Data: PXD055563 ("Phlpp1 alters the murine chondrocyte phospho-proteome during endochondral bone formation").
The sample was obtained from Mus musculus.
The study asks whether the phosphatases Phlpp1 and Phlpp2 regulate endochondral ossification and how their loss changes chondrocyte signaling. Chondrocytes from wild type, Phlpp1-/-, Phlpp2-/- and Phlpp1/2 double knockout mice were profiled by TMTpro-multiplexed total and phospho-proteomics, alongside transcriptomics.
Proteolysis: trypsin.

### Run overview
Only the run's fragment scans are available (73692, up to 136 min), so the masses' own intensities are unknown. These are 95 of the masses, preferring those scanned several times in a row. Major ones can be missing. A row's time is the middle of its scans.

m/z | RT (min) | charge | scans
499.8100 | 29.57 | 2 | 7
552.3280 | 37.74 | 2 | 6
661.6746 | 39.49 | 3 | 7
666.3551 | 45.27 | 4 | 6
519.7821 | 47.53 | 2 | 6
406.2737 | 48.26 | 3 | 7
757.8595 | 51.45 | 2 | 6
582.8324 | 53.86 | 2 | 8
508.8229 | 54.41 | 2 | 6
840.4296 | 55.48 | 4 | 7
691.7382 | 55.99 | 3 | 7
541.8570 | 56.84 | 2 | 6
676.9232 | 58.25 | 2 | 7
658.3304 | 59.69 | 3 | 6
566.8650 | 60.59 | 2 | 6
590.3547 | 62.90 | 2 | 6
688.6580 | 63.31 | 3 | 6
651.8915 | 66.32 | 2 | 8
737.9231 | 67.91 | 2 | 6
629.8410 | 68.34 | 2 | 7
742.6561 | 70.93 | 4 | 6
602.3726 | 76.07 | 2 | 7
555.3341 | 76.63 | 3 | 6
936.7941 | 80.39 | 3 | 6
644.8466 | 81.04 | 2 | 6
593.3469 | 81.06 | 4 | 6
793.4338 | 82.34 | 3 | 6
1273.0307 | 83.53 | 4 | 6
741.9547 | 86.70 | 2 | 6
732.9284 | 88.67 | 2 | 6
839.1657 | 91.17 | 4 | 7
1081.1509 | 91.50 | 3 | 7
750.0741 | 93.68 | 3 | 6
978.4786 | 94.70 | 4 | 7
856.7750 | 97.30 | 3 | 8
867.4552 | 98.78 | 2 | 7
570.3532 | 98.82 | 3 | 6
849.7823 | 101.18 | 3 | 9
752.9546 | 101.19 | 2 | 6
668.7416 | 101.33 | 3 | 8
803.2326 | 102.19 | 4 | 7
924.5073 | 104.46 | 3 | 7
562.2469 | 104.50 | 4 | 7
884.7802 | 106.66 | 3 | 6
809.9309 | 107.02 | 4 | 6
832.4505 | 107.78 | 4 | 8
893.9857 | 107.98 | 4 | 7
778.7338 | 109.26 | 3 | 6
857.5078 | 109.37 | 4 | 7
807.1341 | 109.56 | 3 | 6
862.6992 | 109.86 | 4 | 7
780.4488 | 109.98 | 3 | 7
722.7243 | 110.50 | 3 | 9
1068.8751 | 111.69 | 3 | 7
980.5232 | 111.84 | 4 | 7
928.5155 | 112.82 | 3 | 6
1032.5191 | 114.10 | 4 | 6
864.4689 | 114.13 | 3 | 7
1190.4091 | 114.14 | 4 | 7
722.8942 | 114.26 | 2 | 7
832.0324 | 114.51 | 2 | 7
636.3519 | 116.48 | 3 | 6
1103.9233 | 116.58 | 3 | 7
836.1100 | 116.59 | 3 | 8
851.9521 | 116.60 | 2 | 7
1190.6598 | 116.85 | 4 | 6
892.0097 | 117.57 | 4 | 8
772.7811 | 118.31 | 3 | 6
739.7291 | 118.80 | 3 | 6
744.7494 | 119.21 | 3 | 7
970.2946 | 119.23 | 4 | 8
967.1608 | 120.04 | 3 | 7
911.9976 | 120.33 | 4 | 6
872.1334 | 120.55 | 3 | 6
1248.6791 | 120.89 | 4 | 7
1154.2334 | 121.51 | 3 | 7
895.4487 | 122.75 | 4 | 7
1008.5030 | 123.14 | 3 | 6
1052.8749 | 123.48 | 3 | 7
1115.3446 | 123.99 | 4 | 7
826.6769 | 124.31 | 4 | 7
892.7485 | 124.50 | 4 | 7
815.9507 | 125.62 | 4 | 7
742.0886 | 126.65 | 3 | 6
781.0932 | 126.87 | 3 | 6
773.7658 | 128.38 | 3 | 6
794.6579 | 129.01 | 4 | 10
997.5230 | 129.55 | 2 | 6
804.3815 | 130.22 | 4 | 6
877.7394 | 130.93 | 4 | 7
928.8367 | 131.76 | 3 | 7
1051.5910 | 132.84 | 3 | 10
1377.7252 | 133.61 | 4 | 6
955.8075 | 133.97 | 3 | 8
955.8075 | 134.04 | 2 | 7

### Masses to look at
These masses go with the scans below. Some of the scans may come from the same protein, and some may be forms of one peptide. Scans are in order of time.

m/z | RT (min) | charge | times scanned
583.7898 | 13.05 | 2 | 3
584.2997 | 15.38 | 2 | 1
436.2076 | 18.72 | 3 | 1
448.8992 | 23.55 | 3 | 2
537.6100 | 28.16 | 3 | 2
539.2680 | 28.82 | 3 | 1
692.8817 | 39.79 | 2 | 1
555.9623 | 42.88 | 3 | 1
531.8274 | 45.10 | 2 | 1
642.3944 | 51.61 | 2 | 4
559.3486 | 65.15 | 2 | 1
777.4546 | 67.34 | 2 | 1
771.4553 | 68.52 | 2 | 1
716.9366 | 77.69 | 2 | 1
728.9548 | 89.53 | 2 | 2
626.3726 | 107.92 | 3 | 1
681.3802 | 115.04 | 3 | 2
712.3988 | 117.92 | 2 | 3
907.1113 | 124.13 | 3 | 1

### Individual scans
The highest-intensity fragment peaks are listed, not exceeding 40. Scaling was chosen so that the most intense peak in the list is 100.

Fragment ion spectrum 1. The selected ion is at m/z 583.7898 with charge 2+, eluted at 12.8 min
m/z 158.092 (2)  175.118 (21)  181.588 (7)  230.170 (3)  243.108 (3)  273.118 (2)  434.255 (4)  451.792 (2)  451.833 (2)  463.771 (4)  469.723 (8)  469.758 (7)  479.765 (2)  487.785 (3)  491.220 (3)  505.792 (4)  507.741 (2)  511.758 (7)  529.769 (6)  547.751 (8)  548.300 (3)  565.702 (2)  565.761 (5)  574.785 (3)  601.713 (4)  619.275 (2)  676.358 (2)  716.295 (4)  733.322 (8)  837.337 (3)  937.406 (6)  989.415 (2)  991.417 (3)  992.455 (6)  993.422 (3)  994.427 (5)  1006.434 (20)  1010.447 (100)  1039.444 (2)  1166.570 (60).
ID: [TMTpro]-ENQNSDR
Match probability: 99%
Protein: Zinc finger CCHC domain-containing protein 9 (Zcchc9, Q8R1J3)
Matched peaks: 1166.570 is precursor | 175.118 is y1 | 733.322 is y6 | 992.455 is b6 | 434.255 is b1 | 716.295 is y6-NH3 | 548.300 is b2 | 491.220 is y4 | 574.785 is precursor-H2O++ | 273.118 is y2-NH3 | 158.092 is y1-NH3 | 619.275 is y5 | 676.358 is b3

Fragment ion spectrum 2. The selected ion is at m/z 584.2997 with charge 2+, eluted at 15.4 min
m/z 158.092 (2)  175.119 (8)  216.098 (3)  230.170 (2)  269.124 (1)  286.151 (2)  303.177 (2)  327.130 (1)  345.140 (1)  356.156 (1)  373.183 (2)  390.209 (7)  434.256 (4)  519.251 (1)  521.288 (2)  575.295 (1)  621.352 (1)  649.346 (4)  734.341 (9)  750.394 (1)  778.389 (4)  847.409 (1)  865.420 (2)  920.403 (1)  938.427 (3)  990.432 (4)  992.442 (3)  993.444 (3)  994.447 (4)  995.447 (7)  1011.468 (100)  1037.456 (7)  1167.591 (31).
ID: [TMTpro]-ESQESQR
Match probability: 99%
Protein: Translation initiation factor IF-3, mitochondrial (Mtif3, Q9CZD5)
Matched peaks: 1167.591 is precursor | 734.341 is y6 | 175.119 is y1 | 390.209 is y3 | 778.389 is b4 | 649.346 is b3 | 434.256 is b1 | 521.288 is b2 | 865.420 is b5 | 286.151 is y2-NH3 | 303.177 is y2 | 373.183 is y3-NH3 | 158.092 is y1-NH3 | 345.140 is internal SQE | 327.130 is internal SQE-H2O | 750.394 is a4 | 575.295 is precursor-H2O++ | 621.352 is a3 | 519.251 is y4 | 847.409 is b5-H2O

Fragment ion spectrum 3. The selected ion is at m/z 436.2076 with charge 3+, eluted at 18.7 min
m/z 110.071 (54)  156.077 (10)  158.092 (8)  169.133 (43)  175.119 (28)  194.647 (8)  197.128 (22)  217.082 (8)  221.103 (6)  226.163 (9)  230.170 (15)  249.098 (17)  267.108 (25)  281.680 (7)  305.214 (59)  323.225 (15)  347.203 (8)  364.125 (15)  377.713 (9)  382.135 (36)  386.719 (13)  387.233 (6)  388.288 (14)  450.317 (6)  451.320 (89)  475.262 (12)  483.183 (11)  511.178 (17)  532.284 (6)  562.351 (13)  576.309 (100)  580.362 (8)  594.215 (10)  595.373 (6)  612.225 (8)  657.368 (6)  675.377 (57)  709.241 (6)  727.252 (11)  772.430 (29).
ID: DEHETDEK[TMTpro]
Match probability: 99%
Protein: U2 snRNP-associated SURP motif-containing protein (U2surp, Q6NV83)
Matched peaks: 451.320 is y1 | 305.214 is tag ion | 110.071 is Imm-H | 382.135 is b3 | 511.178 is b4 | 562.351 is y2-H2O | 483.183 is a4 | 727.252 is b6 | 594.215 is b5-H2O | 226.163 is y1++ | 580.362 is y2 | 217.082 is a2 | 612.225 is b5 | 281.680 is y2-H2O++ | 709.241 is b6-H2O

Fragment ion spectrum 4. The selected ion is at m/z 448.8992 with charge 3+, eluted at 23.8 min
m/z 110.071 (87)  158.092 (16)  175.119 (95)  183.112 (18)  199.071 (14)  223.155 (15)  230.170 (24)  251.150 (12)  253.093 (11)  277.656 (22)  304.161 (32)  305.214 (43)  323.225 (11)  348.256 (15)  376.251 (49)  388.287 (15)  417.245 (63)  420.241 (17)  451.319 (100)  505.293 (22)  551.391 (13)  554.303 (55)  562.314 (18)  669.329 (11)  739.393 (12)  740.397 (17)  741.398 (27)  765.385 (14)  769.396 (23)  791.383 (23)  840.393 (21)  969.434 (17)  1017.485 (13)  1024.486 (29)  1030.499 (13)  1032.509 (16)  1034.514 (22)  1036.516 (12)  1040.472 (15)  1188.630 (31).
ID: [TMTpro]-AEGNDHIER
Match probability: 99%
Protein: BOS complex subunit NOMO1 (Nomo1, Q6GQT9)
Matched peaks: 175.119 is y1 | 110.071 is Imm-H | 417.245 is y3 | 554.303 is y4 | 376.251 is b1 | 305.214 is tag ion | 304.161 is y2 | 791.383 is b5 | 277.656 is y4++ | 505.293 is b2 | 840.393 is y7 | 562.314 is b3 | 969.434 is y8 | 158.092 is y1-NH3 | 223.155 is internal HI-CO | 348.256 is a1 | 251.150 is internal HI | 669.329 is y5 | 253.093 is internal DH

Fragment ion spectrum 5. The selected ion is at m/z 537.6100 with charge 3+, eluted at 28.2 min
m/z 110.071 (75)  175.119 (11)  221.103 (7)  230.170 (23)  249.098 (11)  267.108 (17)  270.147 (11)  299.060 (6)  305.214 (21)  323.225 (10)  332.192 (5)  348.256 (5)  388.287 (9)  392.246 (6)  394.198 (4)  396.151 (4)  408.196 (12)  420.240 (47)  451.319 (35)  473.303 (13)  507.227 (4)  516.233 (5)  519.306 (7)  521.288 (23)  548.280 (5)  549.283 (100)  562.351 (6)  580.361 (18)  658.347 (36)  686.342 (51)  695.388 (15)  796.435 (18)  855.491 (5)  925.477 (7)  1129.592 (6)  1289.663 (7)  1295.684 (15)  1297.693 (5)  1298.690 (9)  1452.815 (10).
Against scan 3, this peptide measures about 304.21 Da heavier. Recurring here: that scan's y1 and y2. Shifted by that mass: that scan's b3 to 686.342.
ID: [TMTpro]-DEHETDEK[TMTpro]
Match probability: 99%
Protein: U2 snRNP-associated SURP motif-containing protein (U2surp, Q6NV83)
Matched peaks: 549.283 is b2 | 110.071 is Imm-H | 686.342 is b3 | 420.240 is b1 | 658.347 is a3 | 451.319 is y1 | 521.288 is a2 | 305.214 is tag ion | 580.361 is y2 | 796.435 is y4 | 267.108 is internal EH | 695.388 is y3 | 408.196 is b4++ | 249.098 is internal EH-H2O | 925.477 is y5 | 392.246 is a1 | 562.351 is y2-H2O | 516.233 is b6++ | 396.151 is internal EHE | 507.227 is b6-H2O++

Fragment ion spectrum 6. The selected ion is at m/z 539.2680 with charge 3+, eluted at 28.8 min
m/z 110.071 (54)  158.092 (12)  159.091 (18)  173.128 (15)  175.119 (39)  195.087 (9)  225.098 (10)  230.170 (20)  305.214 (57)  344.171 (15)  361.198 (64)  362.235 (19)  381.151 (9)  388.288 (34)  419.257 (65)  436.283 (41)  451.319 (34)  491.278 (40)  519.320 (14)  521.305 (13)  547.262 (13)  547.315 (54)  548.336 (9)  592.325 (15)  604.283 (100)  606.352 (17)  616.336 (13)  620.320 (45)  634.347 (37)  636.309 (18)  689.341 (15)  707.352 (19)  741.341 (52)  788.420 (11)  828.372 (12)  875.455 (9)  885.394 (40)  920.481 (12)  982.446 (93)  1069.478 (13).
ID: [TMTpro]-NQSPGSHGGEWR
Match probability: 99%
Protein: Starch-binding domain-containing protein 1 (Stbd1, Q8C7E7)
Matched peaks: 604.283 is y5 | 982.446 is y9 | 419.257 is b1 | 361.198 is y2 | 305.214 is tag ion | 110.071 is Imm-H | 547.315 is b2 | 741.341 is y6 | 885.394 is y8 | 175.119 is y1 | 634.347 is b3 | 159.091 is Imm-W | 606.352 is a3 | 344.171 is y2-NH3 | 519.320 is a2 | 547.262 is y4 | 1069.478 is y10 | 616.336 is b3-H2O | 158.092 is y1-NH3 | 828.372 is y7 | 788.420 is b5 | 225.098 is internal SH | 195.087 is internal HG | 875.455 is b6 | 381.151 is internal HGGE

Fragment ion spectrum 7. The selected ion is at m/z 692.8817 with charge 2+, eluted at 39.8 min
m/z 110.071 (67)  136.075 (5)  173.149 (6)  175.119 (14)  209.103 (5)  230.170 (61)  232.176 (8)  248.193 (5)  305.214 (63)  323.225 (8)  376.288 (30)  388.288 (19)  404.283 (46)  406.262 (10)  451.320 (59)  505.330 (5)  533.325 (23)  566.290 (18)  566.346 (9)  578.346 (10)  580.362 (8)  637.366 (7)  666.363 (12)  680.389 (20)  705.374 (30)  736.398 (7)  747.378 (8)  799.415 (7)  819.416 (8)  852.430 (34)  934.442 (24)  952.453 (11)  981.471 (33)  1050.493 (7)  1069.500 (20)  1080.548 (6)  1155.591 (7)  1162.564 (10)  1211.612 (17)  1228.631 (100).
ID: [TMTpro]-VEGDNDK[TMTpro]
Match probability: 99%
Protein: RNA-binding protein FXR2 (Fxr2, Q9WVR4)
Matched peaks: 305.214 is tag ion | 451.320 is y1 | 404.283 is b1 | 852.430 is y5 | 981.471 is y6 | 705.374 is b4 | 376.288 is a1 | 934.442 is b6 | 533.325 is b2 | 680.389 is y3 | 566.346 is y2 | 819.416 is b5 | 505.330 is a2

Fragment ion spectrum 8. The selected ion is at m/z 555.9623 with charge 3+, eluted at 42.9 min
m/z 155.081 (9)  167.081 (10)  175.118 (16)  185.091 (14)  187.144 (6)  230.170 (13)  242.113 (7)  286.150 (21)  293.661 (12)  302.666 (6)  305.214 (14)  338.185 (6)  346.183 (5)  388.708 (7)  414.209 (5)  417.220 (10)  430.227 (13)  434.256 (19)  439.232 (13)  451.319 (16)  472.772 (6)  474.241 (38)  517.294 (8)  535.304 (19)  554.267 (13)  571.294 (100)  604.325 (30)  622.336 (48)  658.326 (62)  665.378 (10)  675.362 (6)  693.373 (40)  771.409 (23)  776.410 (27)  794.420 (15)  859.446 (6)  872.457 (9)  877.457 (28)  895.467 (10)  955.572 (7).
ID: [TMTpro]-ETSATTLSPGAGNR
Match probability: 99%
Protein: Testis-expressed protein 264 homolog (Tex264, E9Q137)
Matched peaks: 571.294 is y6 | 658.326 is y7 | 622.336 is b3 | 693.373 is b4 | 474.241 is y5 | 604.325 is b3-H2O | 877.457 is b6-H2O | 776.410 is b5-H2O | 771.409 is y8 | 286.150 is y6++ | 434.256 is b1 | 535.304 is b2 | 175.118 is y1 | 794.420 is b5 | 185.091 is internal SP | 305.214 is tag ion | 554.267 is y6-NH3 | 665.378 is a4 | 895.467 is b6 | 417.220 is y4 | 167.081 is internal SP-H2O | 155.081 is internal PG | 872.457 is y9 | 517.294 is b2-H2O | 242.113 is internal SPG | 675.362 is b4-H2O | 346.183 is y3

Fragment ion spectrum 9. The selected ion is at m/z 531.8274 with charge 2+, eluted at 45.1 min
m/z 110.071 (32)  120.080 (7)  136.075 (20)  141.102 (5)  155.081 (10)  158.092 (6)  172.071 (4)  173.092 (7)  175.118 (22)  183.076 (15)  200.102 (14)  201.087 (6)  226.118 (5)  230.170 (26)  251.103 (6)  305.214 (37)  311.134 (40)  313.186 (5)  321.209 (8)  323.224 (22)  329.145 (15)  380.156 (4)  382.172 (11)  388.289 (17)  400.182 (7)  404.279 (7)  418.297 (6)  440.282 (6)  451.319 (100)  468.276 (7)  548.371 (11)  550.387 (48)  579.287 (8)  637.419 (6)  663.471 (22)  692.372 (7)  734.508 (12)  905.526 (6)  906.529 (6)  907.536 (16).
ID: EAQALVK[TMTpro]
Match probability: 99%
Protein: BAG family molecular chaperone regulator 5 (Bag5, Q8CI32)
Matched peaks: 451.319 is y1 | 550.387 is y2 | 311.134 is b3-H2O | 305.214 is tag ion | 663.471 is y3 | 183.076 is b2-H2O | 329.145 is b3 | 200.102 is internal AQ | 734.508 is y4 | 382.172 is b4-H2O | 173.092 is a2 | 400.182 is b4 | 201.087 is b2 | 313.186 is internal QAL

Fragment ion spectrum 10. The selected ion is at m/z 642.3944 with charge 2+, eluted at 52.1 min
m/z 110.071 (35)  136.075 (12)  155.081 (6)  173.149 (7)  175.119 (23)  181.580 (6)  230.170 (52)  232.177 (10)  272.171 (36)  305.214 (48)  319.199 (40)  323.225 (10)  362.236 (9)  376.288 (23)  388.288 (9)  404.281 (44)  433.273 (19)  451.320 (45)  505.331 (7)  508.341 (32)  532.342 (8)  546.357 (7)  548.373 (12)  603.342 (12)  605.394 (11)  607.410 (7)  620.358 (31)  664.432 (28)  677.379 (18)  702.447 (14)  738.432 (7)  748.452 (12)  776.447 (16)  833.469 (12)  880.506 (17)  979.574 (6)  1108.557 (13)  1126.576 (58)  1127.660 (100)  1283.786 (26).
ID: [TMTpro]-VTN[Deamidated]GVGK[TMTpro]
Match probability: 99%
Protein: Phosphatidylserine synthase 1 (Ptdss1, Q99LH2)
Matched peaks: 305.214 is tag ion | 451.320 is y1 | 404.281 is b1 | 508.341 is y2 | 620.358 is b3 | 664.432 is y4 | 1283.786 is precursor | 376.288 is a1 | 677.379 is b4 | 880.506 is y6 | 776.447 is b5 | 833.469 is b6 | 748.452 is a5 | 607.410 is y3 | 505.331 is b2

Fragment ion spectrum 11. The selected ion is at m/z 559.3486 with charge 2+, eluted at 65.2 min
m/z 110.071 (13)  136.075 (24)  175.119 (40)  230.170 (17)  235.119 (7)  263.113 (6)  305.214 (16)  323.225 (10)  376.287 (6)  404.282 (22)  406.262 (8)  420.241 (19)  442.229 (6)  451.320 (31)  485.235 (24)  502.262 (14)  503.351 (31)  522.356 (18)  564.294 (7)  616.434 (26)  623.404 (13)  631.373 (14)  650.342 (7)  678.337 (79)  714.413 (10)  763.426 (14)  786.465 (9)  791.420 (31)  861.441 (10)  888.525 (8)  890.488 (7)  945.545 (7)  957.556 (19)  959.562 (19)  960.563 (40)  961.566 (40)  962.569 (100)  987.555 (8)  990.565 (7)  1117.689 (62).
ID: [TMTpro]-VVIPTER
Match probability: 98%
Protein: U2 snRNP-associated SURP motif-containing protein (U2surp, Q6NV83)
Matched peaks: 1117.689 is precursor | 175.119 is y1 | 503.351 is b2 | 616.434 is b3 | 485.235 is y4-NH3 | 404.282 is b1 | 305.214 is tag ion | 502.262 is y4 | 714.413 is y6 | 376.287 is a1
Further peaks fit a co-eluting peptide: [TMTpro]-DGSNIVYTAK[TMTpro]/3 at m/z 559.32, with 451.320 is y1 | 522.356 is y2 | 564.294 is b3 | 623.404 is y3 | 678.337 is b4 | 786.465 is y4 | 791.420 is b5 | 890.488 is b6

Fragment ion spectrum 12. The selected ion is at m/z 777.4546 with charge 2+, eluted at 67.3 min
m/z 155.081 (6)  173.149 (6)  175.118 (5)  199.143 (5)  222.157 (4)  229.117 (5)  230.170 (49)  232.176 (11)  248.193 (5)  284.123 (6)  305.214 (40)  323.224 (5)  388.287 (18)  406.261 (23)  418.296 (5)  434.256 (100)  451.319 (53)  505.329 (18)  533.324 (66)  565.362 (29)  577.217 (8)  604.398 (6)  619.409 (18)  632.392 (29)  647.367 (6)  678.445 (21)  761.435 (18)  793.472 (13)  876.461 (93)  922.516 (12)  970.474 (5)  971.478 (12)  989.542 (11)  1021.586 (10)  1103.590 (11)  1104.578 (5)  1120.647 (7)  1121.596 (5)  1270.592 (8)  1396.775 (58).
ID: [TMTpro]-EVVEDINK[TMTpro]
Match probability: 99%
Protein: BAG family molecular chaperone regulator 5 (Bag5, Q8CI32)
Matched peaks: 434.256 is b1 | 876.461 is b5 | 533.324 is b2 | 451.319 is y1 | 305.214 is tag ion | 565.362 is y2 | 632.392 is b3 | 406.261 is a1 | 678.445 is y3 | 505.329 is a2 | 761.435 is b4 | 793.472 is y4 | 922.516 is y5 | 989.542 is b6 | 1103.590 is b7 | 1021.586 is y6 | 1120.647 is y7 | 604.398 is a3 | 229.117 is internal VE | 199.143 is internal VV

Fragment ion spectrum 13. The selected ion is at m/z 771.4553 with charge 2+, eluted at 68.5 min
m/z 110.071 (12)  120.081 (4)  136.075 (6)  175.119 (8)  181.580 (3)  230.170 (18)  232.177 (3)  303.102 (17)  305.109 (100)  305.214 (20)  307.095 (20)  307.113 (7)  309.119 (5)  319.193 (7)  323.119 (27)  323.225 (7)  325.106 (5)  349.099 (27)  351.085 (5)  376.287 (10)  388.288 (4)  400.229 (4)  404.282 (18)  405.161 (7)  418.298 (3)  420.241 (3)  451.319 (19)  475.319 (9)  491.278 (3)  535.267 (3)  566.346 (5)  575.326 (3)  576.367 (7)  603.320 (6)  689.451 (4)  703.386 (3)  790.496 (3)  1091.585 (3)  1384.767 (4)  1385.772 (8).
ID: [TMTpro]-VATLTADDK[TMTpro]
Match probability: 99%
Protein: Transmembrane 7 superfamily member 3 (Tm7sf3, Q9CRG1)
Matched peaks: 305.214 is tag ion | 451.319 is y1 | 404.282 is b1 | 376.287 is a1 | 475.319 is b2 | 576.367 is b3 | 566.346 is y2 | 689.451 is b4 | 790.496 is b5 | 1091.585 is b8

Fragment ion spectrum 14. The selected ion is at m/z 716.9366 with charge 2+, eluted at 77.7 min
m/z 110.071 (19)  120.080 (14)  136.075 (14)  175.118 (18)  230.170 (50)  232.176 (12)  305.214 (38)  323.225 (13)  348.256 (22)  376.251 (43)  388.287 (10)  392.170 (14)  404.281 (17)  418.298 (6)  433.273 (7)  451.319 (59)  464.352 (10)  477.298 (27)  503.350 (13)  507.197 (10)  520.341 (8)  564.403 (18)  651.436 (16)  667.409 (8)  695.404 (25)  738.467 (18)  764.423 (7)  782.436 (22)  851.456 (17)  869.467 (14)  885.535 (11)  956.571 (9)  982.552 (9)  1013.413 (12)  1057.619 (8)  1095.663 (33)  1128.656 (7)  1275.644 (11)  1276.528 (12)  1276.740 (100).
ID: [TMTpro]-ATAFSSLK[TMTpro]
Match probability: 99%
Protein: Serine palmitoyltransferase 1 (Sptlc1, O35704)
Matched peaks: 451.319 is y1 | 376.251 is b1 | 305.214 is tag ion | 477.298 is b2 | 695.404 is b4 | 782.436 is b5 | 348.256 is a1 | 738.467 is y4 | 564.403 is y2 | 851.456 is b6-H2O | 651.436 is y3 | 869.467 is b6 | 120.080 is Imm-F | 885.535 is y5 | 956.571 is y6 | 982.552 is b7 | 1057.619 is y7 | 667.409 is a4 | 520.341 is a3 | 764.423 is b5-H2O

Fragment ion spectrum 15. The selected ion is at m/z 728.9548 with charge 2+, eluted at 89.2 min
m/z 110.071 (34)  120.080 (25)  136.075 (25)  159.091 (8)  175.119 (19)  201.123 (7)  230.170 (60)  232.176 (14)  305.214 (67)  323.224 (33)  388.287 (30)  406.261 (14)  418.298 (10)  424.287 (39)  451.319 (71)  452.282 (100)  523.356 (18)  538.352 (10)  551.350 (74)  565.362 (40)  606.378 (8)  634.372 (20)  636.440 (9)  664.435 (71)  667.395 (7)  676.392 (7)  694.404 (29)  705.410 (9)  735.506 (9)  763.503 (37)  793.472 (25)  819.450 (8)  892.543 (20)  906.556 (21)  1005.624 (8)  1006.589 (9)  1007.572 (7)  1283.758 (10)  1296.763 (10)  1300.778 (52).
ID: [TMTpro]-FVLVENK[TMTpro]
Match probability: 99%
Protein: Starch-binding domain-containing protein 1 (Stbd1, Q8C7E7)
Matched peaks: 452.282 is b1 | 551.350 is b2 | 451.319 is y1 | 664.435 is b3 | 305.214 is tag ion | 565.362 is y2 | 424.287 is a1 | 763.503 is b4 | 694.404 is y3 | 120.080 is Imm-F | 793.472 is y4 | 906.556 is y5 | 892.543 is b5 | 523.356 is a2 | 735.506 is a4 | 636.440 is a3 | 1006.589 is b6 | 1005.624 is y6 | 676.392 is y3-H2O

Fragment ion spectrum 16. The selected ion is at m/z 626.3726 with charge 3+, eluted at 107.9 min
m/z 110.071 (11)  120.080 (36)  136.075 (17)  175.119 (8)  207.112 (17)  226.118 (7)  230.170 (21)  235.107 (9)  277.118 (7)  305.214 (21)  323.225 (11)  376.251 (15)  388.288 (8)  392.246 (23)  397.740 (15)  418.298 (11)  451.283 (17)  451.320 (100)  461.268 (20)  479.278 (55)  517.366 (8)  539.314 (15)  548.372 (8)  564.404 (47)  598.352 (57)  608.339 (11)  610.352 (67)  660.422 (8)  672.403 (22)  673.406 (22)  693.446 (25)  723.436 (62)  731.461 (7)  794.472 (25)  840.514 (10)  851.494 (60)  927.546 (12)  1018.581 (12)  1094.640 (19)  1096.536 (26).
ID: [TMTpro]-AYALAGVSFEIK[TMTpro]
Match probability: 99%
Protein: BOS complex subunit NOMO1 (Nomo1, Q6GQT9)
Matched peaks: 451.320 is y1 | 610.352 is b3 | 723.436 is b4 | 851.494 is b6 | 564.404 is y2 | 120.080 is Imm-F | 794.472 is b5 | 693.446 is y3 | 305.214 is tag ion | 207.112 is internal YA-CO | 136.075 is Imm-Y | 376.251 is b1 | 539.314 is b2 | 927.546 is y5 | 840.514 is y4 | 235.107 is internal YA | 277.118 is internal FE

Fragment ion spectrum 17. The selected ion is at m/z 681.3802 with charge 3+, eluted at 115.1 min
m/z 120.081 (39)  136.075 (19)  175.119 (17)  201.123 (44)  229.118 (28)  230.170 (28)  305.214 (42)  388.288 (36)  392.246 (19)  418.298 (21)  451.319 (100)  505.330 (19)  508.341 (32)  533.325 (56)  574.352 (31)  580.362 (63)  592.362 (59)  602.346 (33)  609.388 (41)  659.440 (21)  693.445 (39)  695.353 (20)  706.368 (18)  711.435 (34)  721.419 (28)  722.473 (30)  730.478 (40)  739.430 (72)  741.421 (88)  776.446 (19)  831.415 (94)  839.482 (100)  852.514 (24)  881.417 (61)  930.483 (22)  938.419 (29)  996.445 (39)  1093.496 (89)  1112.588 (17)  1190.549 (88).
ID: [TMTpro]-LLQAIVDQC[Carbamidomethyl]MDK[TMTpro]
Match probability: 90%
Protein: Serine palmitoyltransferase 1 (Sptlc1, O35704)
Matched peaks: 451.319 is y1 | 305.214 is tag ion | 730.478 is b4 | 659.440 is b3 | 418.298 is b1
Further peaks fit a co-eluting peptide: [TMTpro]-SISFIPPDGEFELMR/3 at m/z 681.36, with 175.119 is y1 | 505.330 is b2 | 592.362 is b3 | 695.353 is y5 | 739.430 is b4 | 852.514 is b5 | 881.417 is y7 | 996.445 is y8 | 1093.496 is y9 | 1190.549 is y10

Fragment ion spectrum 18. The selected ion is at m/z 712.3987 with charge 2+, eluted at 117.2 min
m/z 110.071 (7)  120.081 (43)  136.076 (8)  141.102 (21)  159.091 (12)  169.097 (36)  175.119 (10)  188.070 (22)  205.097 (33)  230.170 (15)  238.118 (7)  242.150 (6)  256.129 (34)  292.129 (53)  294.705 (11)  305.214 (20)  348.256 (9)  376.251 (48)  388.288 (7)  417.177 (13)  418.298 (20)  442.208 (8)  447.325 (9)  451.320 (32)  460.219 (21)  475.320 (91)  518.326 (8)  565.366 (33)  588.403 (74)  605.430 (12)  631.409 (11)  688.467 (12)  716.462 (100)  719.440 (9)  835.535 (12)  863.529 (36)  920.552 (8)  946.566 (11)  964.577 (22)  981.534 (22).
ID: [TMTpro]-AVLQFTPASW
Match probability: 99%
Protein: Phosphatidylserine synthase 1 (Ptdss1, Q99LH2)
Matched peaks: 716.462 is b4 | 475.320 is b2 | 588.403 is b3 | 292.129 is y2 | 376.251 is b1 | 120.081 is Imm-F | 169.097 is internal PA | 863.529 is b5 | 256.129 is internal PAS | 205.097 is y1 | 964.577 is b6 | 141.102 is internal PA-CO | 460.219 is y4 | 305.214 is tag ion | 835.535 is a5 | 159.091 is Imm-W | 688.467 is a4 | 946.566 is b6-H2O | 348.256 is a1 | 447.325 is a2 | 442.208 is y4-H2O | 238.118 is internal PAS-H2O | 242.150 is internal LQ

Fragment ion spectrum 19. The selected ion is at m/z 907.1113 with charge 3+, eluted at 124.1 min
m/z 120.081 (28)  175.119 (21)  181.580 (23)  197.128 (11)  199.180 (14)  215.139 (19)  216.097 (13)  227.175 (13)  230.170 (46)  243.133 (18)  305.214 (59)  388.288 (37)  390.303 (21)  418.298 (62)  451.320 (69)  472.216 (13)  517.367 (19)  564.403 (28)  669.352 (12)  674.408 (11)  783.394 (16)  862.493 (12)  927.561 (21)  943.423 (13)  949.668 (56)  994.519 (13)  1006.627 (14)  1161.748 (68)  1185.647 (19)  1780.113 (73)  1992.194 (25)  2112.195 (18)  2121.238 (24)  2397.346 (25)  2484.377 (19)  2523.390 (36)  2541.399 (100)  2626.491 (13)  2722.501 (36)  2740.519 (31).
ID: [TMTpro]-YSGGNC[Carbamidomethyl]VTDEFEEGIQDIILR
Match probability: 90%
Protein: BAG family molecular chaperone regulator 5 (Bag5, Q8CI32)
Matched peaks: 305.214 is tag ion | 120.081 is Imm-F | 927.561 is y8 | 175.119 is y1 | 1185.647 is y10 | 783.394 is b5 | 943.423 is b6 | 669.352 is b4

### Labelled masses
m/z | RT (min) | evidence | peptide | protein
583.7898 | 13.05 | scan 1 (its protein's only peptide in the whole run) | [TMTpro]-ENQNSDR | Zcchc9 (rests on one peptide)
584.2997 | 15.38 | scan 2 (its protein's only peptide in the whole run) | [TMTpro]-ESQESQR | Mtif3 (rests on one peptide)
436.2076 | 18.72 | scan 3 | DEHETDEK[TMTpro] | U2surp
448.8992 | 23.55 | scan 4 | [TMTpro]-AEGNDHIER | Nomo1
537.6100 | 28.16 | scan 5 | [TMTpro]-DEHETDEK[TMTpro] | U2surp
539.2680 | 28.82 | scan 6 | [TMTpro]-NQSPGSHGGEWR | Stbd1
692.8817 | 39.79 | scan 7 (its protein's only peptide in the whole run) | [TMTpro]-VEGDNDK[TMTpro] | Fxr2 (rests on one peptide)
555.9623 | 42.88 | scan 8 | [TMTpro]-ETSATTLSPGAGNR | Tex264
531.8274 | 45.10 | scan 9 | EAQALVK[TMTpro] | Bag5
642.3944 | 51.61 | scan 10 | [TMTpro]-VTN[Deamidated]GVGK[TMTpro] | Ptdss1
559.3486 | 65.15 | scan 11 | [TMTpro]-VVIPTER | U2surp
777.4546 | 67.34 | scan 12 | [TMTpro]-EVVEDINK[TMTpro] | Bag5
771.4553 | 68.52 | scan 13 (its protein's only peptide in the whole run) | [TMTpro]-VATLTADDK[TMTpro] | Tm7sf3 (rests on one peptide)
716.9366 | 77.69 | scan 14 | [TMTpro]-ATAFSSLK[TMTpro] | Sptlc1
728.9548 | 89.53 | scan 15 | [TMTpro]-FVLVENK[TMTpro] | Stbd1
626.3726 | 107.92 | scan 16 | [TMTpro]-AYALAGVSFEIK[TMTpro] | Nomo1
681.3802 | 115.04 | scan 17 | [TMTpro]-LLQAIVDQC[Carbamidomethyl]MDK[TMTpro] | Sptlc1
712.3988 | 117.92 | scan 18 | [TMTpro]-AVLQFTPASW | Ptdss1
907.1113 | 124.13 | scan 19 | [TMTpro]-YSGGNC[Carbamidomethyl]VTDEFEEGIQDIILR | Bag5

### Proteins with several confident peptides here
- Scans 3, 5 and 11: 2 peptides of U2 snRNP-associated SURP motif-containing protein (U2surp, Q6NV83). These scans cover residues 146-153 and 419-425 of its 1029 residues.
- Scans 4 and 16: 2 peptides of BOS complex subunit NOMO1 (Nomo1, Q6GQT9). These scans cover residues 864-875 and 1012-1020 of its 1214 residues.
- Scans 6 and 15: 2 peptides of Starch-binding domain-containing protein 1 (Stbd1, Q8C7E7). These scans cover residues 135-146 and 303-309 of its 338 residues.
- Scans 9, 12 and 19: 3 peptides of BAG family molecular chaperone regulator 5 (Bag5, Q8CI32). These scans cover residues 100-106, 113-133 and 244-251 of its 447 residues.
- Scans 10 and 18: 2 peptides of Phosphatidylserine synthase 1 (Ptdss1, Q99LH2). These scans cover residues 263-272 and 466-472 of its 473 residues.
- Scans 14 and 17: 2 peptides of Serine palmitoyltransferase 1 (Sptlc1, O35704). These scans cover residues 119-126 and 411-422 of its 473 residues.